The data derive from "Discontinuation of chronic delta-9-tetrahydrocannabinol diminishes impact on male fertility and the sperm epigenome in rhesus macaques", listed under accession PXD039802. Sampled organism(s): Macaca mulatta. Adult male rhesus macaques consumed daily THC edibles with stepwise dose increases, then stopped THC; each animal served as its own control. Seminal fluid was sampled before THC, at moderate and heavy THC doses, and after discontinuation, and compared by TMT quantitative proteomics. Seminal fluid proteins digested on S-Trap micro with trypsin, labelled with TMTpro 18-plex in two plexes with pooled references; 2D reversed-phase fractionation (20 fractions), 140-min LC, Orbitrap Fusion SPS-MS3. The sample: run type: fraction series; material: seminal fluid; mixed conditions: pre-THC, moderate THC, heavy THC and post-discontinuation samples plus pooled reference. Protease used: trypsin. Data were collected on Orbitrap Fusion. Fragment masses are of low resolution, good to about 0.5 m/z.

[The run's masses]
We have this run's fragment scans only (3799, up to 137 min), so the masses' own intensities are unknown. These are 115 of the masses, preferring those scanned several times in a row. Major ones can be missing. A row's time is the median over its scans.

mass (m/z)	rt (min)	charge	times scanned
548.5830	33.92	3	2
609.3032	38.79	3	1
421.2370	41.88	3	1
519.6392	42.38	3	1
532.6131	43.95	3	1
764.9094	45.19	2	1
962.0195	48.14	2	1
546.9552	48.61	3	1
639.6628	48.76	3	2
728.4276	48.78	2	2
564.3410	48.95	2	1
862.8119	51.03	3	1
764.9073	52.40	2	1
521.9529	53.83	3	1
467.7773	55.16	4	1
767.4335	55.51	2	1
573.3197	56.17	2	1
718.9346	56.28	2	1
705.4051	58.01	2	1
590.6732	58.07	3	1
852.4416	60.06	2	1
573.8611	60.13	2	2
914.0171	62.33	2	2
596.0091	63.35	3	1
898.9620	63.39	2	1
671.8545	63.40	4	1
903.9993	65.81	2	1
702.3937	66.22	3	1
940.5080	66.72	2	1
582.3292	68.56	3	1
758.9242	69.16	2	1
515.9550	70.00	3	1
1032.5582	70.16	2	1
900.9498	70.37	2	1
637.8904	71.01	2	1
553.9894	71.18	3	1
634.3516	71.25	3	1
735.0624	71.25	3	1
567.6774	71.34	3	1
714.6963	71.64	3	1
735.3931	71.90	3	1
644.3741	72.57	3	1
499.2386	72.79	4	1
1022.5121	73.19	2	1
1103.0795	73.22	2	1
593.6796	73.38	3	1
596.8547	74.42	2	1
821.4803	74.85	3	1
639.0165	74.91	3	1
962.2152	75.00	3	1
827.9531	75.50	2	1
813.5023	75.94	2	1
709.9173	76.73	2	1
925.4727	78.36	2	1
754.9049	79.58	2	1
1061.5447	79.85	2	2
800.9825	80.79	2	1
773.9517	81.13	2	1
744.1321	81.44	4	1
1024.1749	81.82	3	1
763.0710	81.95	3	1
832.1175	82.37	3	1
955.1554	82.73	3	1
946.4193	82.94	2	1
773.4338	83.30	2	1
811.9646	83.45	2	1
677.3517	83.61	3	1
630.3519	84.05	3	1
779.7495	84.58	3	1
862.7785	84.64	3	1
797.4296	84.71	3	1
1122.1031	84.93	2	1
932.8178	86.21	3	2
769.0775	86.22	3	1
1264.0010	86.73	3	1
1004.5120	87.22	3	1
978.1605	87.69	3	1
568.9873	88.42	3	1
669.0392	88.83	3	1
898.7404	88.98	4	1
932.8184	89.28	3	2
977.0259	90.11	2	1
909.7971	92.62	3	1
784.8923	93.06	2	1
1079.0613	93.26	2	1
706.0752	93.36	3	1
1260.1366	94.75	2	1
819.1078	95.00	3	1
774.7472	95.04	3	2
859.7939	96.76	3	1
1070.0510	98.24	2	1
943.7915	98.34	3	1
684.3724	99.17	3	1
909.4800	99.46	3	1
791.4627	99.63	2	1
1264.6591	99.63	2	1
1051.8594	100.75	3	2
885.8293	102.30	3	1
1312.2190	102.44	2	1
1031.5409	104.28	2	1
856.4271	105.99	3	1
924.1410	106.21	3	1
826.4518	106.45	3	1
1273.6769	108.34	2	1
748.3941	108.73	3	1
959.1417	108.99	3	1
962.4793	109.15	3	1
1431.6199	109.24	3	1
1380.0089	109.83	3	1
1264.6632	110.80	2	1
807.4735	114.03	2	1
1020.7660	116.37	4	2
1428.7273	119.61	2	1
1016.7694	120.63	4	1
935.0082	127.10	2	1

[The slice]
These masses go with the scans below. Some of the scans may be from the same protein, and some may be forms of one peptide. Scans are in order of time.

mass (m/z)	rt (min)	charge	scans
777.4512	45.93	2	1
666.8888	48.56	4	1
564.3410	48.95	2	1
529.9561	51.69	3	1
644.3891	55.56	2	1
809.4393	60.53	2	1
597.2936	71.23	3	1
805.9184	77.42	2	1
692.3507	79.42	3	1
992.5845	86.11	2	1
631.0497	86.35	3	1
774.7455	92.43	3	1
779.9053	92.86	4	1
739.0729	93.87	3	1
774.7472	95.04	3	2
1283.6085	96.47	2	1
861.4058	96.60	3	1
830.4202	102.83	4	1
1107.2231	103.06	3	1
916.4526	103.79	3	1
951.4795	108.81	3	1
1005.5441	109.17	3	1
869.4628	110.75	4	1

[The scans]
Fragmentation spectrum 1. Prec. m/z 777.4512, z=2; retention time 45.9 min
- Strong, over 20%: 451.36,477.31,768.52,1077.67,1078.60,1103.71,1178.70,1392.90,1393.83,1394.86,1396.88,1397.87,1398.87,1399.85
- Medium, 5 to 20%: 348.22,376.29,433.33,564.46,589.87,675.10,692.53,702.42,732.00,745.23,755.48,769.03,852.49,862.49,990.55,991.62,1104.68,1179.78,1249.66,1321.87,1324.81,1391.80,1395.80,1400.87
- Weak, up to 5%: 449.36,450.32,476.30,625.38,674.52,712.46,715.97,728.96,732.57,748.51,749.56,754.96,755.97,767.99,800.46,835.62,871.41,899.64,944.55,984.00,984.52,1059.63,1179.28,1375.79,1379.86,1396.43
Interpreted peaks: 348.22 a1 | 376.29 b1 | 433.33 y1-18 | 449.36 a2 | 451.36 y1 | 477.31 b2 | 564.46 y2 | 589.87 y7^2 | 692.53 y3 | 702.42 b4 | 768.52 precursor-18^2 | 852.49 y4 | 862.49 b5 | 990.55 b6 | 991.62 b6 isotope | 1059.63 y6-18 | 1077.67 y6 | 1078.60 y6 isotope | 1103.71 b7 | 1104.68 b7 isotope | 1178.70 y7
Match: (+304.21)-ATPQC(+57.02)QIK(+304.21) - high

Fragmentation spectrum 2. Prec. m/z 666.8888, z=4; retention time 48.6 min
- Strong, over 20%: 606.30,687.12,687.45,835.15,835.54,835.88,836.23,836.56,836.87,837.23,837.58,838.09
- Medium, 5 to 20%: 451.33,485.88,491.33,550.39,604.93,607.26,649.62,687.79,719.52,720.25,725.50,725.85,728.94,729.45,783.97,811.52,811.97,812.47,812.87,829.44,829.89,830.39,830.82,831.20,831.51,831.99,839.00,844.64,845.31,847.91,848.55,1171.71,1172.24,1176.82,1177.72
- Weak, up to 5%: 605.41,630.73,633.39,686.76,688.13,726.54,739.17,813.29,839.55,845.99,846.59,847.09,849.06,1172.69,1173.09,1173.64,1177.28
Interpreted peaks: 451.33 y1 | 491.33 b2 | 604.93 b6^2 | 606.30 b3 | 607.26 b3 isotope | 633.39 b7^2 | 649.62 y10^3 | 687.45 y11^3 | 725.50 y12^3 | 728.94 y8^2 | 847.91 b11^2
Match: (+304.21)-ADDLGK(+304.21)GGNEESK(+304.21)K(+304.21) - fairly high

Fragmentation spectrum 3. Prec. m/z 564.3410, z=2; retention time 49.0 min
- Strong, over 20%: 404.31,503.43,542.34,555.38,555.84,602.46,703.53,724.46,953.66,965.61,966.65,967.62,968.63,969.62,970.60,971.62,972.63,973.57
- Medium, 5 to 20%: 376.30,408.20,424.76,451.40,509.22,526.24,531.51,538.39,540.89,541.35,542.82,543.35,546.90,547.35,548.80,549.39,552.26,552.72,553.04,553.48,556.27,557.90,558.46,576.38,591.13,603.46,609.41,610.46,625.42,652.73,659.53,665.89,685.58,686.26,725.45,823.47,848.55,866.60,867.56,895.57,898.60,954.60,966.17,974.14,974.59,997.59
Interpreted peaks: 376.30 a1 | 404.31 b1 | 408.20 y3-17 | 503.43 b2 | 509.22 y4-17 | 526.24 y4 | 555.38 precursor-18^2 | 602.46 b3 | 603.46 b3 isotope | 625.42 y5 | 685.58 b4-18 | 703.53 b4 | 724.46 y6 | 725.45 y6 isotope | 848.55 b5-18 | 866.60 b5 | 867.56 b5 isotope | 953.66 b6 | 954.60 b6 isotope
Match: (+304.21)-VVVTYSR - high

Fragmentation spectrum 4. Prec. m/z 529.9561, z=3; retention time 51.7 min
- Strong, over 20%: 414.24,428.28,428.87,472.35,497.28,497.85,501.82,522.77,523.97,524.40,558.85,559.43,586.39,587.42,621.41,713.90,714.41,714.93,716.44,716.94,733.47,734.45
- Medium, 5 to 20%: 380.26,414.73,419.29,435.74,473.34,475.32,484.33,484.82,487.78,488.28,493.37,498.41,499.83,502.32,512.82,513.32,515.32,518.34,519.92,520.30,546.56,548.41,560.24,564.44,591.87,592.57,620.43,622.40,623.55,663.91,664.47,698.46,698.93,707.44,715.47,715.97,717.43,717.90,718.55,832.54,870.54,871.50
Interpreted peaks: 428.28 b6^2 | 435.74 y7^2 | 472.35 y4 | 473.34 y4 isotope | 484.33 y8^2 | 493.37 b2 | 501.82 b7^2 | 512.82 y9^2 | 524.40 precursor-18^3 | 548.41 y10^2 | 558.85 b8^2 | 564.44 b3 | 586.39 y5 | 587.42 y5 isotope | 591.87 y11^2 | 621.41 b4 | 622.40 b4 isotope | 663.91 b10^2 | 707.44 b11^2 | 733.47 y6 | 734.45 y6 isotope | 870.54 y7 | 871.50 y7 isotope
Match: (+304.21)-TSAGPHFNPLSR - high

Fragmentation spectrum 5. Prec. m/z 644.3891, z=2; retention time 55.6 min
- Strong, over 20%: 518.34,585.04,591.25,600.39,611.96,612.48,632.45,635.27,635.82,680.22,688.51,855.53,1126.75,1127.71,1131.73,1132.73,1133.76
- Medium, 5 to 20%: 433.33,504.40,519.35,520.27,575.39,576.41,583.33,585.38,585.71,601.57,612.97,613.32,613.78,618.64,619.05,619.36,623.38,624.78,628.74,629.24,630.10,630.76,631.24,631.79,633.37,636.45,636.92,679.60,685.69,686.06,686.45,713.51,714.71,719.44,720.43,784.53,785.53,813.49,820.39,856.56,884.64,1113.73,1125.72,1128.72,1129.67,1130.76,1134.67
Interpreted peaks: 433.33 b1 | 504.40 b2 | 575.39 b3 | 576.41 b3 isotope | 583.33 y5-17 | 600.39 y5 | 601.57 y5 isotope | 635.27 precursor-18^2 | 688.51 b4 | 713.51 y6 | 784.53 y7 | 785.53 b5 | 855.53 y8 | 856.56 y8 isotope | 1113.73 b8
Match: (+304.21)-QAALPSLQR - high

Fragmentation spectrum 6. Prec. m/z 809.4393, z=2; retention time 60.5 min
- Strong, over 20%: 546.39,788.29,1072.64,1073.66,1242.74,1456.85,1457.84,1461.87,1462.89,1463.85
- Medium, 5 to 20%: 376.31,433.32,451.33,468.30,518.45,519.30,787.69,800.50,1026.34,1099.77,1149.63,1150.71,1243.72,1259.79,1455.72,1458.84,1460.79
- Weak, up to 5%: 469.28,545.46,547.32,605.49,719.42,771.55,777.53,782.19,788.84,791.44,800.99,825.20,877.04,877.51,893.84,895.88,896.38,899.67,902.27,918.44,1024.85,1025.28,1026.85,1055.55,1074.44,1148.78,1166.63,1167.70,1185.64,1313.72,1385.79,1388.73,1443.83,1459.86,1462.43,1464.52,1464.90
Interpreted peaks: 376.31 b1 | 433.32 b2 | 518.45 a3 | 519.30 y4 | 546.39 b3 | 547.32 b3 isotope | 719.42 y6 | 771.55 b6 | 800.50 precursor-18^2 | 899.67 b7 | 918.44 y8 | 1055.55 y10-17 | 1072.64 y10 | 1073.66 y10 isotope | 1099.77 b9 | 1185.64 y11 | 1242.74 y12 | 1243.72 y12 isotope | 1259.79 b10 | 1443.83 b12
Match: (+304.21)-AGLPGAQSLC(+57.02)PSR - high

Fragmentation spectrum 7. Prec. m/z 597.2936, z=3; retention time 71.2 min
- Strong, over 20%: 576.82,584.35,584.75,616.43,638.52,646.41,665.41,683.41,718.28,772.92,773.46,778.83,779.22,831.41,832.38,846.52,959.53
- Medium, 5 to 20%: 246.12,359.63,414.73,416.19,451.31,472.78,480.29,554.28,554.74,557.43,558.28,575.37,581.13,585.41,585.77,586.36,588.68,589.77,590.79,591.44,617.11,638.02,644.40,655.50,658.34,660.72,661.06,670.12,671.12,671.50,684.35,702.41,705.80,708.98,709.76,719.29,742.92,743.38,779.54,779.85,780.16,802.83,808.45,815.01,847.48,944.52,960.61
Interpreted peaks: 416.19 y6^2 | 472.78 y7^2 | 480.29 b6^2 | 554.74 y8^2 | 558.28 y4 | 591.44 precursor-18^3 | 617.11 b8^2 | 665.41 b4-18 or b9-18^2 | 683.41 b4 | 684.35 b4 isotope | 718.28 y5 | 719.29 y5 isotope | 742.92 b10^2 | 808.45 b11^2 | 831.41 y6 | 832.38 y6 isotope | 846.52 b5 | 847.48 b5 isotope | 944.52 y7 | 959.53 b6 | 960.61 b6 isotope
Match: (+304.21)-AGYSYLIC(+57.02)DHMR - high

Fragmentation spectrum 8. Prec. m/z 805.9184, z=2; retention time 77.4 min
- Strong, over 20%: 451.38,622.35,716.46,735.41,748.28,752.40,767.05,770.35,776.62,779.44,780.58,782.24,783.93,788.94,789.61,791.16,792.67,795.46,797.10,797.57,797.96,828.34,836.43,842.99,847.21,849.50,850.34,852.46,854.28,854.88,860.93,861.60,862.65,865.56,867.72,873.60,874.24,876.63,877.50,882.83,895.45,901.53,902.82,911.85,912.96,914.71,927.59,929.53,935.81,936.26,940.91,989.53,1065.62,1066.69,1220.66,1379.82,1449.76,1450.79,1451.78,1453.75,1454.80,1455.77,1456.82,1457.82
Interpreted peaks: 622.35 b3 | 716.46 y6 | 735.41 b4 | 797.10 precursor-18^2 | 876.63 y7 | 895.45 b5 | 989.53 y8 | 1065.62 b7 | 1066.69 b7 isotope | 1379.82 b9
Match: (+304.21)-STELC(+57.02)GLWQGR - fairly high

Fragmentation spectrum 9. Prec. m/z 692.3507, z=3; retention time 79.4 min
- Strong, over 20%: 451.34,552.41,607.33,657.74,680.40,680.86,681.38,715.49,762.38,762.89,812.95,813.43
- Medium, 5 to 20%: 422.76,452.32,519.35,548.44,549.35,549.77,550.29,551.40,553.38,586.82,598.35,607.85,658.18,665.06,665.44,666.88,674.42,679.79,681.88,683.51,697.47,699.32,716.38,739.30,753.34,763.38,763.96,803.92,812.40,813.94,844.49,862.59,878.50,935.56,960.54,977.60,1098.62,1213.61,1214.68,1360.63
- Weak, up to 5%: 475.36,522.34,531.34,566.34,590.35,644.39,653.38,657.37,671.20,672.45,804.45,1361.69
Interpreted peaks: 451.34 y1 | 452.32 y1 isotope | 475.36 b2 | 549.77 b8^2 | 552.41 y2 | 553.38 y2 isotope | 598.35 b9-18^2 | 607.33 b9^2 | 674.42 b4-18 | 680.86 b10^2 | 697.47 y3-18 | 715.49 y3 | 716.38 y3 isotope | 762.38 b11^2 | 803.92 b12-18^2 | 812.95 b12^2 | 844.49 y4-18 | 862.59 y4 | 878.50 b6 | 935.56 b7 | 960.54 y5-17 | 977.60 y5 | 1098.62 b8 | 1213.61 b9 | 1214.68 b9 isotope | 1360.63 b10 | 1361.69 b10 isotope
Match: (+304.21)-GIGC(+57.02)GEGYDFYTK(+304.21) - high

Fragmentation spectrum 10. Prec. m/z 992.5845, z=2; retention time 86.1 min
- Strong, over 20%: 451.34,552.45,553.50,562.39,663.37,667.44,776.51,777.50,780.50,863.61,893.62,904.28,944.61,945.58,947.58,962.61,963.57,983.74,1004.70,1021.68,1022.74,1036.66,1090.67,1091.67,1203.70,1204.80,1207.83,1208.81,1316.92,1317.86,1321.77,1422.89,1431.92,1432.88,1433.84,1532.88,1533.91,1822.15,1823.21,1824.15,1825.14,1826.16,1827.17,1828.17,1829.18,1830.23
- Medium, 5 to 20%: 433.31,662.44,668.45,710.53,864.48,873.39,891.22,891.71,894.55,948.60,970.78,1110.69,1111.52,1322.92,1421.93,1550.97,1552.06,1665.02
Interpreted peaks: 433.31 b1 | 451.34 y1 | 552.45 y2 | 553.50 y2 isotope | 562.39 b2 | 663.37 b3 | 667.44 y3 | 668.45 y3 isotope | 776.51 b4 | 777.50 b4 isotope | 780.50 y4 | 863.61 b5 | 864.48 b5 isotope | 893.62 y5 | 894.55 y5 isotope | 944.61 b6-18 | 962.61 b6 | 963.57 b6 isotope | 1004.70 y6-17 | 1021.68 y6 | 1022.74 y6 isotope | 1090.67 b7 | 1091.67 b7 isotope | 1203.70 b8 | 1204.80 b8 isotope | 1207.83 y8 | 1208.81 y8 isotope | 1316.92 b9 | 1317.86 b9 isotope | 1421.93 y10 | 1422.89 y10 isotope | 1431.92 b10 | 1432.88 b10 isotope | 1532.88 b11 | 1533.91 y11-17 | 1550.97 y11 | 1552.06 y11 isotope
Match: (+304.21)-QETISVQLLDTK(+304.21) isolated at M+1 - high

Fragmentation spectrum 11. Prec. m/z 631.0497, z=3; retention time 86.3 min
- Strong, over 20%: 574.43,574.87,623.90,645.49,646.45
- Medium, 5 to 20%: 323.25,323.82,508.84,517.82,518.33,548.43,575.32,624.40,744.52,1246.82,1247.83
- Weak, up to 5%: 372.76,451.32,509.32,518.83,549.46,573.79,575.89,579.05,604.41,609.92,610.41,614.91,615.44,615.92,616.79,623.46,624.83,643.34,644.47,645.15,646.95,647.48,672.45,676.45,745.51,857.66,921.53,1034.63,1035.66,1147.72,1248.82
Interpreted peaks: 323.25 y3^2 | 451.32 y1 | 508.84 b7-18^2 | 517.82 b7^2 | 548.43 y2 | 549.46 y2 isotope | 574.43 b8^2 | 604.41 b3 | 614.91 b9-18^2 | 623.90 b9^2 | 644.47 y9^2 | 645.49 y3 | 646.45 y3 isotope | 672.45 b10^2 | 744.52 y4 | 745.51 y4 isotope | 857.66 y5 | 921.53 b6 | 1034.63 b7 | 1035.66 b7 isotope | 1147.72 b8 | 1246.82 b9 | 1247.83 b9 isotope
Match: (+304.21)-ADLSETIIVPPK(+304.21) - high

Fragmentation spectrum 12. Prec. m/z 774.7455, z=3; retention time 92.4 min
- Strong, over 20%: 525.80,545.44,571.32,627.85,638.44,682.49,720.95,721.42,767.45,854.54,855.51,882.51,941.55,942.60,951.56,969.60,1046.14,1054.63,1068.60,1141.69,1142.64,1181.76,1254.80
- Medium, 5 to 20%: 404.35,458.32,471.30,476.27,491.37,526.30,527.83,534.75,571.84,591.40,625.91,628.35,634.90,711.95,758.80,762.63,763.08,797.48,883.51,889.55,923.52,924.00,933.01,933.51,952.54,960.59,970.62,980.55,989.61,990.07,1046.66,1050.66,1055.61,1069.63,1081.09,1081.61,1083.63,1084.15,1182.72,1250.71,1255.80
Interpreted peaks: 404.35 b1 | 458.32 y4 | 471.30 y9^2 | 491.37 b2 | 527.83 y10^2 | 545.44 y5 | 571.32 y11^2 | 625.91 b9-18^2 | 627.85 y12^2 | 634.90 b9^2 | 638.44 b3 | 682.49 y6 | 720.95 y14^2 | 767.45 b4 | 797.48 y7 | 854.54 y8 | 855.51 y8 isotope | 882.51 b5 | 883.51 b5 isotope | 889.55 b14^2 | 924.00 b15-18^2 | 933.01 b15^2 | 941.55 y9 | 942.60 y9 isotope | 969.60 b6 | 970.62 b6 isotope | 980.55 b16-18^2 | 989.61 b16^2 | 1046.14 b17^2 | 1050.66 b7-18 | 1054.63 y10 | 1055.61 y10 isotope | 1068.60 b7 | 1069.63 b7 isotope | 1141.69 y11 | 1142.64 y11 isotope | 1181.76 b8 | 1182.72 b8 isotope | 1250.71 b9-18 | 1254.80 y12 | 1255.80 y12 isotope
Match: (+304.21)-VSFEDSVISLSGDHSIIGR - high

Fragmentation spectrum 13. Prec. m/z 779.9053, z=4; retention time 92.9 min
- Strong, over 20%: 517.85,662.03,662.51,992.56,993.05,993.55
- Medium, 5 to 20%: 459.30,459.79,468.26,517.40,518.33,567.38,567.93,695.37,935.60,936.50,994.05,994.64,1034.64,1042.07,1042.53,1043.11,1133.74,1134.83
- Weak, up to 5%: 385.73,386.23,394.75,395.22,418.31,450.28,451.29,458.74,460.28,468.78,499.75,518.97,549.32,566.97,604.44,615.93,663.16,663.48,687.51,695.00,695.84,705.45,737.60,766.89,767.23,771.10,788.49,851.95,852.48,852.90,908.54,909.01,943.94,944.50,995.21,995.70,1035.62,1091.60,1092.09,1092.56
Interpreted peaks: 517.40 b2 | 517.85 b7^2 | 567.38 b8^2 | 662.03 y17^3 | 687.51 b4-18 | 705.45 b4 | 788.49 b5-18 | 908.54 y15^2 | 935.60 b6 | 992.56 y17^2 | 1034.64 b7 | 1035.62 b7 isotope | 1042.07 y18^2 | 1091.60 y19^2 | 1133.74 b8 | 1134.83 b8 isotope
Match: (+304.21)-IVSTTEVVPALDDLNSHVTC(+57.02)SVYHR - fairly high

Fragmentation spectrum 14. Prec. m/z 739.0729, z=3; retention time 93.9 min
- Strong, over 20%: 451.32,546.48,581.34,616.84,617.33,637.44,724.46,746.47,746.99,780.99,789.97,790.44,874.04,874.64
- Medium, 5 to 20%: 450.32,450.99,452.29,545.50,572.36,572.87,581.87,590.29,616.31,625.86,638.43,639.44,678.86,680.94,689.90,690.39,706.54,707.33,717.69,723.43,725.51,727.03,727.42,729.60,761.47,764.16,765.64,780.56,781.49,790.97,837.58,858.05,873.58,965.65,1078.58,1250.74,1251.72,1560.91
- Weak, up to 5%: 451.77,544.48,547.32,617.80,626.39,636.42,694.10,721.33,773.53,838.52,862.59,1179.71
Interpreted peaks: 451.32 y1 | 581.34 b8-18^2 | 590.29 b8^2 | 616.84 b9-18^2 | 625.86 b9^2 | 637.44 y2 | 638.43 y2 isotope | 680.94 b10-18^2 | 689.90 b10^2 | 706.54 y3-18 | 724.46 y3 | 725.51 y3 isotope | 746.47 b11^2 | 761.47 b4 | 780.99 b12-18^2 | 789.97 b12^2 | 837.58 y4 | 838.52 y4 isotope | 862.59 b5 | 874.04 b13-18^2 | 965.65 y5 | 1078.58 b7 | 1179.71 b8 | 1250.74 b9 | 1251.72 b9 isotope | 1560.91 b12-18
Match: (+304.21)-VDEITDTTAQLSWK(+304.21) - high

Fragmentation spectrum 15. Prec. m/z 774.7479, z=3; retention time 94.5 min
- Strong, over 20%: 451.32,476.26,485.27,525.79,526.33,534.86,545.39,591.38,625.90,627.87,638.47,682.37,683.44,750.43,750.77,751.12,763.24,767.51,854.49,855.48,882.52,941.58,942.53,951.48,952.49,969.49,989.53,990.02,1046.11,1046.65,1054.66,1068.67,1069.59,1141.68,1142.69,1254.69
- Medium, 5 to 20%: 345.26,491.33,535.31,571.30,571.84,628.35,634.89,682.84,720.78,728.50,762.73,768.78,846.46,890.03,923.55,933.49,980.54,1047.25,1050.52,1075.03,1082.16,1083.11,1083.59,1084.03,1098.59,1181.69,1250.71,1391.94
The same precursor as scan 12, but 2 min later. The peaks in common include that scan's y6, y8, y9, y10, y11, y11^2, y12 and y12^2.
Interpreted peaks: 345.26 y3 | 491.33 b2 | 545.39 y5 | 571.30 y11^2 | 625.90 b9-18^2 | 627.87 y12^2 | 634.89 b9^2 | 638.47 b3 | 682.37 y6 | 767.51 b4 | 768.78 precursor-18^3 | 854.49 y8 | 855.48 y8 isotope | 882.52 b5 | 923.55 y9-18 | 941.58 y9 | 942.53 y9 isotope | 969.49 b6 | 980.54 b16-18^2 | 989.53 b16^2 | 1046.11 b17^2 | 1050.52 b7-18 | 1054.66 y10 | 1068.67 b7 | 1069.59 b7 isotope | 1141.68 y11 | 1142.69 y11 isotope | 1181.69 b8 | 1250.71 b9-18 | 1254.69 y12
Match: (+304.21)-VSFEDSVISLSGDHSIIGR - high

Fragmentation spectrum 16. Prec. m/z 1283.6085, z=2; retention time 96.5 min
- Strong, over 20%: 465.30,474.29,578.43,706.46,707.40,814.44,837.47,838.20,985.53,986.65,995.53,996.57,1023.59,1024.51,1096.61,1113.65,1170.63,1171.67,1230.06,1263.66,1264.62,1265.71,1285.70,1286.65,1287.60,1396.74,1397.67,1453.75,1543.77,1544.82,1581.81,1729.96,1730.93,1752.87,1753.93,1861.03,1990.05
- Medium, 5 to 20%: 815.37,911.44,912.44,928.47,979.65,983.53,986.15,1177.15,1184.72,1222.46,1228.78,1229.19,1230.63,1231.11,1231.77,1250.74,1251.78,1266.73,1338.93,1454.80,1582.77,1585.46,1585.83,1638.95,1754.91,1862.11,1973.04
Interpreted peaks: 465.30 b1 | 474.29 y4 | 578.43 b2 | 706.46 b3 | 707.40 b3 isotope | 814.44 y7 | 815.37 y7 isotope | 837.47 b4 | 911.44 y8-17 | 928.47 y8 | 985.53 y9 | 986.15 y17-18^2 | 1023.59 b5 | 1024.51 b5 isotope | 1096.61 y10-17 | 1113.65 y10 | 1170.63 b6 | 1171.67 b6 isotope | 1184.72 y11 | 1285.70 b7 | 1396.74 y13 | 1397.67 y13 isotope | 1453.75 b9 | 1454.80 b9 isotope | 1543.77 y14 | 1544.82 y14 isotope | 1581.81 b10 | 1582.77 b10 isotope | 1638.95 b11 | 1729.96 y15 | 1730.93 y15 isotope | 1752.87 b12 | 1753.93 b12 isotope | 1861.03 y16 | 1862.11 y16 isotope
Match: (+304.21)-C(+57.02)IQMWFDPAQGNPNEEVAR - high

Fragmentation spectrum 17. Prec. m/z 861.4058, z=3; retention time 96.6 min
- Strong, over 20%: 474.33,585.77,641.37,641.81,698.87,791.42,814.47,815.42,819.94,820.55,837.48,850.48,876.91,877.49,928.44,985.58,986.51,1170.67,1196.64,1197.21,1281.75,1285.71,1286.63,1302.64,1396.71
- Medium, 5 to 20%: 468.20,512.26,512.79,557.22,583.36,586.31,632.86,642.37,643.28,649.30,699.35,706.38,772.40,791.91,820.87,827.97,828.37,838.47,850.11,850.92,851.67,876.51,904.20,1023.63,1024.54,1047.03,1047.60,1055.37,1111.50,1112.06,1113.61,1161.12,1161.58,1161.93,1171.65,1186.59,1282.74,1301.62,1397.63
Relative to scan 16, this peptide measures about 15.99 Da heavier. Shared peaks include scan 16's b3, y4, y7, y8, y9, y10 and y13. Moved by the same mass: that scan's b6 to 1186.59, b7 to 1301.62.
Interpreted peaks: 474.33 y4 | 557.22 y10^2 | 586.31 y5-17 | 641.37 y12^2 | 698.87 y13^2 | 706.38 b3 | 772.40 y14^2 | 814.47 y7 | 815.42 y7 isotope | 827.97 b11^2 | 928.44 y8 | 985.58 y9 | 986.51 y9 isotope | 1055.37 b15^2 | 1113.61 y10 | 1186.59 b6 | 1281.75 y12 | 1282.74 y12 isotope | 1301.62 b7 | 1396.71 y13 | 1397.63 y13 isotope
Match: (+304.21)-C(+57.02)IQM(+15.99)WFDPAQGNPNEEVAR - fairly high

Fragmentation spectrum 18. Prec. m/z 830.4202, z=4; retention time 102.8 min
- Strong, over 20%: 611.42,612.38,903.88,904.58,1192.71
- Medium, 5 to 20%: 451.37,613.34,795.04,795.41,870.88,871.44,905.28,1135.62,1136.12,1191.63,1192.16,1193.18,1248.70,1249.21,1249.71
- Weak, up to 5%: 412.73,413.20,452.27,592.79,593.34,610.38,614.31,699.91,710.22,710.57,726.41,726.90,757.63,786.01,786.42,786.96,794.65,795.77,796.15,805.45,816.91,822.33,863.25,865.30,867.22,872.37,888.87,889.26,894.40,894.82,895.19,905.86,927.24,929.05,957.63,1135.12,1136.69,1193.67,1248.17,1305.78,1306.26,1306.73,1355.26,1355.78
Interpreted peaks: 451.37 y1 | 452.27 y1 isotope | 611.42 y2 | 612.38 y2 isotope | 710.57 y3 | 786.01 b11^2 | 1135.12 b17^2 | 1191.63 b18^2 | 1248.17 b19^2
Match: (+304.21)-YSENWEAITATGDPEHYLINVC(+57.02)K(+304.21) - fairly high

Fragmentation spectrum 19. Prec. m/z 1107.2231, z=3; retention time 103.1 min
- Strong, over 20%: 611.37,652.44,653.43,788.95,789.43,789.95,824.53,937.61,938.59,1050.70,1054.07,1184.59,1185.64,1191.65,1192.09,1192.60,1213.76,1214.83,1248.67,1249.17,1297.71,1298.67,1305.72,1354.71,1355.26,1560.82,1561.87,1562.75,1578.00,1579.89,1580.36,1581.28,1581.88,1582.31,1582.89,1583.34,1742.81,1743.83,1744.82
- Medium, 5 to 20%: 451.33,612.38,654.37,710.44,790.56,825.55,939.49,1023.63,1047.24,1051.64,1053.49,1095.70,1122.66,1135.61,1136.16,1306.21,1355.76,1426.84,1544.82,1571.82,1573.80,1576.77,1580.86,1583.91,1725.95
Compared with scan 18, this peptide measures about 1.00 Da heavier. The peaks in common include scan 18's b17^2, b18^2, y1, y2 and y3.
Interpreted peaks: 451.33 y1 | 611.37 y2 | 612.38 y2 isotope | 710.44 y3 | 788.95 y10^2 | 824.53 y4 | 825.55 y4 isotope | 937.61 y5 | 938.59 y5 isotope | 1050.70 y6 | 1051.64 y6 isotope | 1054.07 b16^2 | 1135.61 b17^2 | 1192.09 b18^2 | 1213.76 y7 | 1214.83 y7 isotope | 1248.67 b19^2 | 1305.72 b20^2 | 1355.26 b21^2 | 1571.82 b11 | 1576.77 y10 | 1743.83 b13 | 1744.82 b13 isotope
Match: (+304.21)-YSEN(+0.98)WEAITATGDPEHYLINVC(+57.02)K(+304.21) - medium

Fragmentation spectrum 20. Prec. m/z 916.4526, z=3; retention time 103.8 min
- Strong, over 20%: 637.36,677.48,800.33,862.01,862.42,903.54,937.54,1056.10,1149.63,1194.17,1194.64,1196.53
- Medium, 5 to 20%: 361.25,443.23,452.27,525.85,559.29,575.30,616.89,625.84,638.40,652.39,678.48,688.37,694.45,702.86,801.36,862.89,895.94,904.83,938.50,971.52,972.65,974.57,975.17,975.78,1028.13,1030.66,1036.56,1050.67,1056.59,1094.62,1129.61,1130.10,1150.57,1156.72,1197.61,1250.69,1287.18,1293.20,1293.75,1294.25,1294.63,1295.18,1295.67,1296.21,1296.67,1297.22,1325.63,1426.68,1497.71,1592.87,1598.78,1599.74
Interpreted peaks: 361.25 y2 | 452.27 b6^2 | 525.85 b7^2 | 575.30 b8^2 | 637.36 y4 | 638.40 y4 isotope | 652.39 b10-18^2 | 677.48 b4 | 678.48 b4 isotope | 702.86 b11-18^2 | 800.33 y5 | 801.36 y5 isotope | 903.54 b6 | 937.54 y6 | 938.50 y6 isotope | 974.57 b15^2 | 1036.56 y7 | 1050.67 b7 | 1056.10 b16^2 | 1129.61 b17^2 | 1149.63 b8 | 1150.57 b8 isotope | 1194.17 b18^2 | 1196.53 y8 | 1197.61 y8 isotope | 1250.69 b9 | 1287.18 b19^2 | 1325.63 y9 | 1426.68 y10 | 1497.71 y11 | 1598.78 y12 | 1599.74 y12 isotope
Match: (+304.21)-TLGTPEFVTATEC(+57.02)VHYFEWR - high

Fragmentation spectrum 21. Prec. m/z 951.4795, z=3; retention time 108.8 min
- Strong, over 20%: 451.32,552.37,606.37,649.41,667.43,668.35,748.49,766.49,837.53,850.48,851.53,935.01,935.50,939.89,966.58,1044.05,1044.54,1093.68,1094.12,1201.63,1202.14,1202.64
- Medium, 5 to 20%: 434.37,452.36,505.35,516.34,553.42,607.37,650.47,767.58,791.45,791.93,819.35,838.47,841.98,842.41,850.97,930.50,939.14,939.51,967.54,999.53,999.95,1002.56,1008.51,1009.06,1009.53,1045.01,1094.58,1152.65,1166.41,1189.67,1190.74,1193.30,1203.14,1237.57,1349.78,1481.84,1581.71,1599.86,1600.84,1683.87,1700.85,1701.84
Interpreted peaks: 434.37 b1 | 451.32 y1 | 452.36 y1 isotope | 505.35 b2 | 552.37 y2 | 553.42 y2 isotope | 606.37 b3 | 607.37 b3 isotope | 649.41 y3-18 | 650.47 y3-18 isotope | 667.43 y3 | 668.35 y3 isotope | 748.49 y4-18 | 766.49 y4 | 767.58 y4 isotope | 791.45 b11-18^2 | 837.53 y5 | 838.47 y5 isotope | 841.98 b12-18^2 | 850.48 b5 | 850.97 b12^2 | 930.50 b6-17 | 935.01 b13-18^2 | 966.58 y6 | 967.54 y6 isotope | 999.53 b14-18^2 | 1008.51 b14^2 | 1044.05 b15^2 | 1093.68 b16^2 | 1152.65 y7 | 1189.67 b8 | 1190.74 b8 isotope | 1201.63 b18^2 | 1349.78 b9 | 1581.71 b11-18 | 1599.86 b11 | 1600.84 b11 isotope | 1700.85 b12 | 1701.84 b12 isotope
Match: (+304.21)-EATPFPELC(+57.02)SYTWEAVDTK(+304.21) - high

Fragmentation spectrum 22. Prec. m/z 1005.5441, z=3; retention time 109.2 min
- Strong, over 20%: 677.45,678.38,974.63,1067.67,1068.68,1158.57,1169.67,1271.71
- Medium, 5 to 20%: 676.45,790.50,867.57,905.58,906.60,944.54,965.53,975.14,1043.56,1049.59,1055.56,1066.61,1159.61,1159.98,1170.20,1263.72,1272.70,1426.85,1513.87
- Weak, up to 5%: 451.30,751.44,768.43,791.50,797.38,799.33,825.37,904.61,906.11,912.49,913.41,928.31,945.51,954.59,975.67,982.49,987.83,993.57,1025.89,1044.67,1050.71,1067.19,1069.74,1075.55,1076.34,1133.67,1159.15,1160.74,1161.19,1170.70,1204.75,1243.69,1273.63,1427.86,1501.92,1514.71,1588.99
Interpreted peaks: 451.30 y1 | 677.45 y3 | 678.38 y3 isotope | 768.43 b4 | 790.50 y4 | 791.50 y4 isotope | 867.57 b5 | 905.58 y5 | 906.11 b14^2 | 954.59 b6 | 974.63 y15^2 | 1049.59 b7-18 | 1050.71 b7-18 isotope | 1055.56 b17^2 | 1067.67 b7 | 1068.68 b7 isotope | 1133.67 y7 | 1169.67 b19^2 | 1204.75 y8 | 1263.72 b9 | 1426.85 b10 | 1427.86 b10 isotope | 1501.92 y11 | 1513.87 b11 | 1514.71 b11 isotope | 1588.99 y12
Match: (+304.21)-QGYDVSIPVYSPLSAEVDLPEK(+304.21) - high

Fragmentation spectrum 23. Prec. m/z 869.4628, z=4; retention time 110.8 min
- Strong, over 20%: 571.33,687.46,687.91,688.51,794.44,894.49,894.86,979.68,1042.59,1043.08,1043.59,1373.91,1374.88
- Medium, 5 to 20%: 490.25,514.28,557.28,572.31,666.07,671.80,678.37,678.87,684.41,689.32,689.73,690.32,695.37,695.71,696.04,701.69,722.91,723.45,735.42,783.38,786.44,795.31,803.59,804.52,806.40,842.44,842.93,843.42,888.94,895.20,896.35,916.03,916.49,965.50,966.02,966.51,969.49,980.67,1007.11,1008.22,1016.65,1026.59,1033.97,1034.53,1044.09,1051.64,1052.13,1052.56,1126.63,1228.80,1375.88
Interpreted peaks: 514.28 y4 | 571.33 y5 | 572.31 y5 isotope | 684.41 y6 | 687.46 y13^2 | 722.91 y14^2 | 735.42 b4 | 783.38 y7 | 965.50 b15^2 | 979.68 y9 | 1007.11 b16-18^2 | 1026.59 b6 | 1042.59 b17-18^2 | 1051.64 b17^2 or y20-18^2 | 1373.91 y13 | 1374.88 y13 isotope
Match: (+304.21)-ATEEYQSGQGTQVFVTAPPSLPVVIGPLER - fairly high

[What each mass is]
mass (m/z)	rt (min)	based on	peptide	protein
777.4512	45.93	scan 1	(+304.21)-ATPQC(+57.02)QIK(+304.21)	PLA1A
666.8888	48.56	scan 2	(+304.21)-ADDLGK(+304.21)GGNEESK(+304.21)K(+304.21)	SOD1
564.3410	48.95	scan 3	(+304.21)-VVVTYSR	IGF2R
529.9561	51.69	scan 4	(+304.21)-TSAGPHFNPLSR	SOD1
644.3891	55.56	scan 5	(+304.21)-QAALPSLQR	AMH
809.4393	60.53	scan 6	(+304.21)-AGLPGAQSLC(+57.02)PSR	AMH
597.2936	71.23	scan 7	(+304.21)-AGYSYLIC(+57.02)DHMR	PLA1A
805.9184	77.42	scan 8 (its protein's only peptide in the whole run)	(+304.21)-STELC(+57.02)GLWQGR	LCAT (rests on one peptide)
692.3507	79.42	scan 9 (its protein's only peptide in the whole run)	(+304.21)-GIGC(+57.02)GEGYDFYTK(+304.21)	C1RL (rests on one peptide)
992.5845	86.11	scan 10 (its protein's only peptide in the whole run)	(+304.21)-QETISVQLLDTK(+304.21) isolated at M+1	PAPPA (rests on one peptide)
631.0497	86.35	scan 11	(+304.21)-ADLSETIIVPPK(+304.21)	Ig-like domain-containing protein (A0A5F8A179)
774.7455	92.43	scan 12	(+304.21)-VSFEDSVISLSGDHSIIGR	SOD1
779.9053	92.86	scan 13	(+304.21)-IVSTTEVVPALDDLNSHVTC(+57.02)SVYHR	Ig-like domain-containing protein (A0A5F8A179)
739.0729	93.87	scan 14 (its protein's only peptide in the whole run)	(+304.21)-VDEITDTTAQLSWK(+304.21)	CNTN3 (rests on one peptide)
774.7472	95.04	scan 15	(+304.21)-VSFEDSVISLSGDHSIIGR	SOD1
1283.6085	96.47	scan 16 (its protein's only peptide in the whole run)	(+304.21)-C(+57.02)IQMWFDPAQGNPNEEVAR	FOLR1 (rests on one peptide)
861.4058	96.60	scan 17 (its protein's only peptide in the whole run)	(+304.21)-C(+57.02)IQM(+15.99)WFDPAQGNPNEEVAR	FOLR1 (rests on one peptide)
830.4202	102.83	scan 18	(+304.21)-YSENWEAITATGDPEHYLINVC(+57.02)K(+304.21)	IGF2R
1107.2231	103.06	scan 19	(+304.21)-YSEN(+0.98)WEAITATGDPEHYLINVC(+57.02)K(+304.21) (uncertain)	IGF2R, if the peptide is right
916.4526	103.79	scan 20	(+304.21)-TLGTPEFVTATEC(+57.02)VHYFEWR	IGF2R
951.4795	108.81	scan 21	(+304.21)-EATPFPELC(+57.02)SYTWEAVDTK(+304.21)	IGF2R
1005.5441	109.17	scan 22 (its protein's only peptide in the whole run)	(+304.21)-QGYDVSIPVYSPLSAEVDLPEK(+304.21)	EXT2 (rests on one peptide)
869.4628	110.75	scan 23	(+304.21)-ATEEYQSGQGTQVFVTAPPSLPVVIGPLER	Ig-like domain-containing protein (A0A5F8A179)

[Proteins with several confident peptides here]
- Scans 1 and 7: 2 peptides of Phospholipase A1 member A (PLA1A, F6REC7). These scans cover residues 293-304 and 430-437 of its 498 residues.
- Scans 2, 4, 12 and 15: 3 peptides of Superoxide dismutase [Cu-Zn] (SOD1, Q8HXQ0). These scans cover residues 59-70, 98-116 and 124-137 of its 154 residues.
- Scans 3, 18, 20 and 21: 4 peptides of Cation-independent mannose-6-phosphate receptor (IGF2R, F6RDI1). These scans cover residues 41-59, 137-156, 1387-1409 and 2072-2078 of its 2491 residues. Scan 19 may belong here too.
- Scans 5 and 6: 2 peptides of Muellerian-inhibiting factor (AMH, A0A5F8A0I7). These scans cover residues 109-117 and 181-193 of its 561 residues.
- Scans 11, 13 and 23: 3 peptides of Ig-like domain-containing protein (LOC717432, A0A5F8A179). These scans cover residues 241-270, 320-344 and 354-365 of its 467 residues.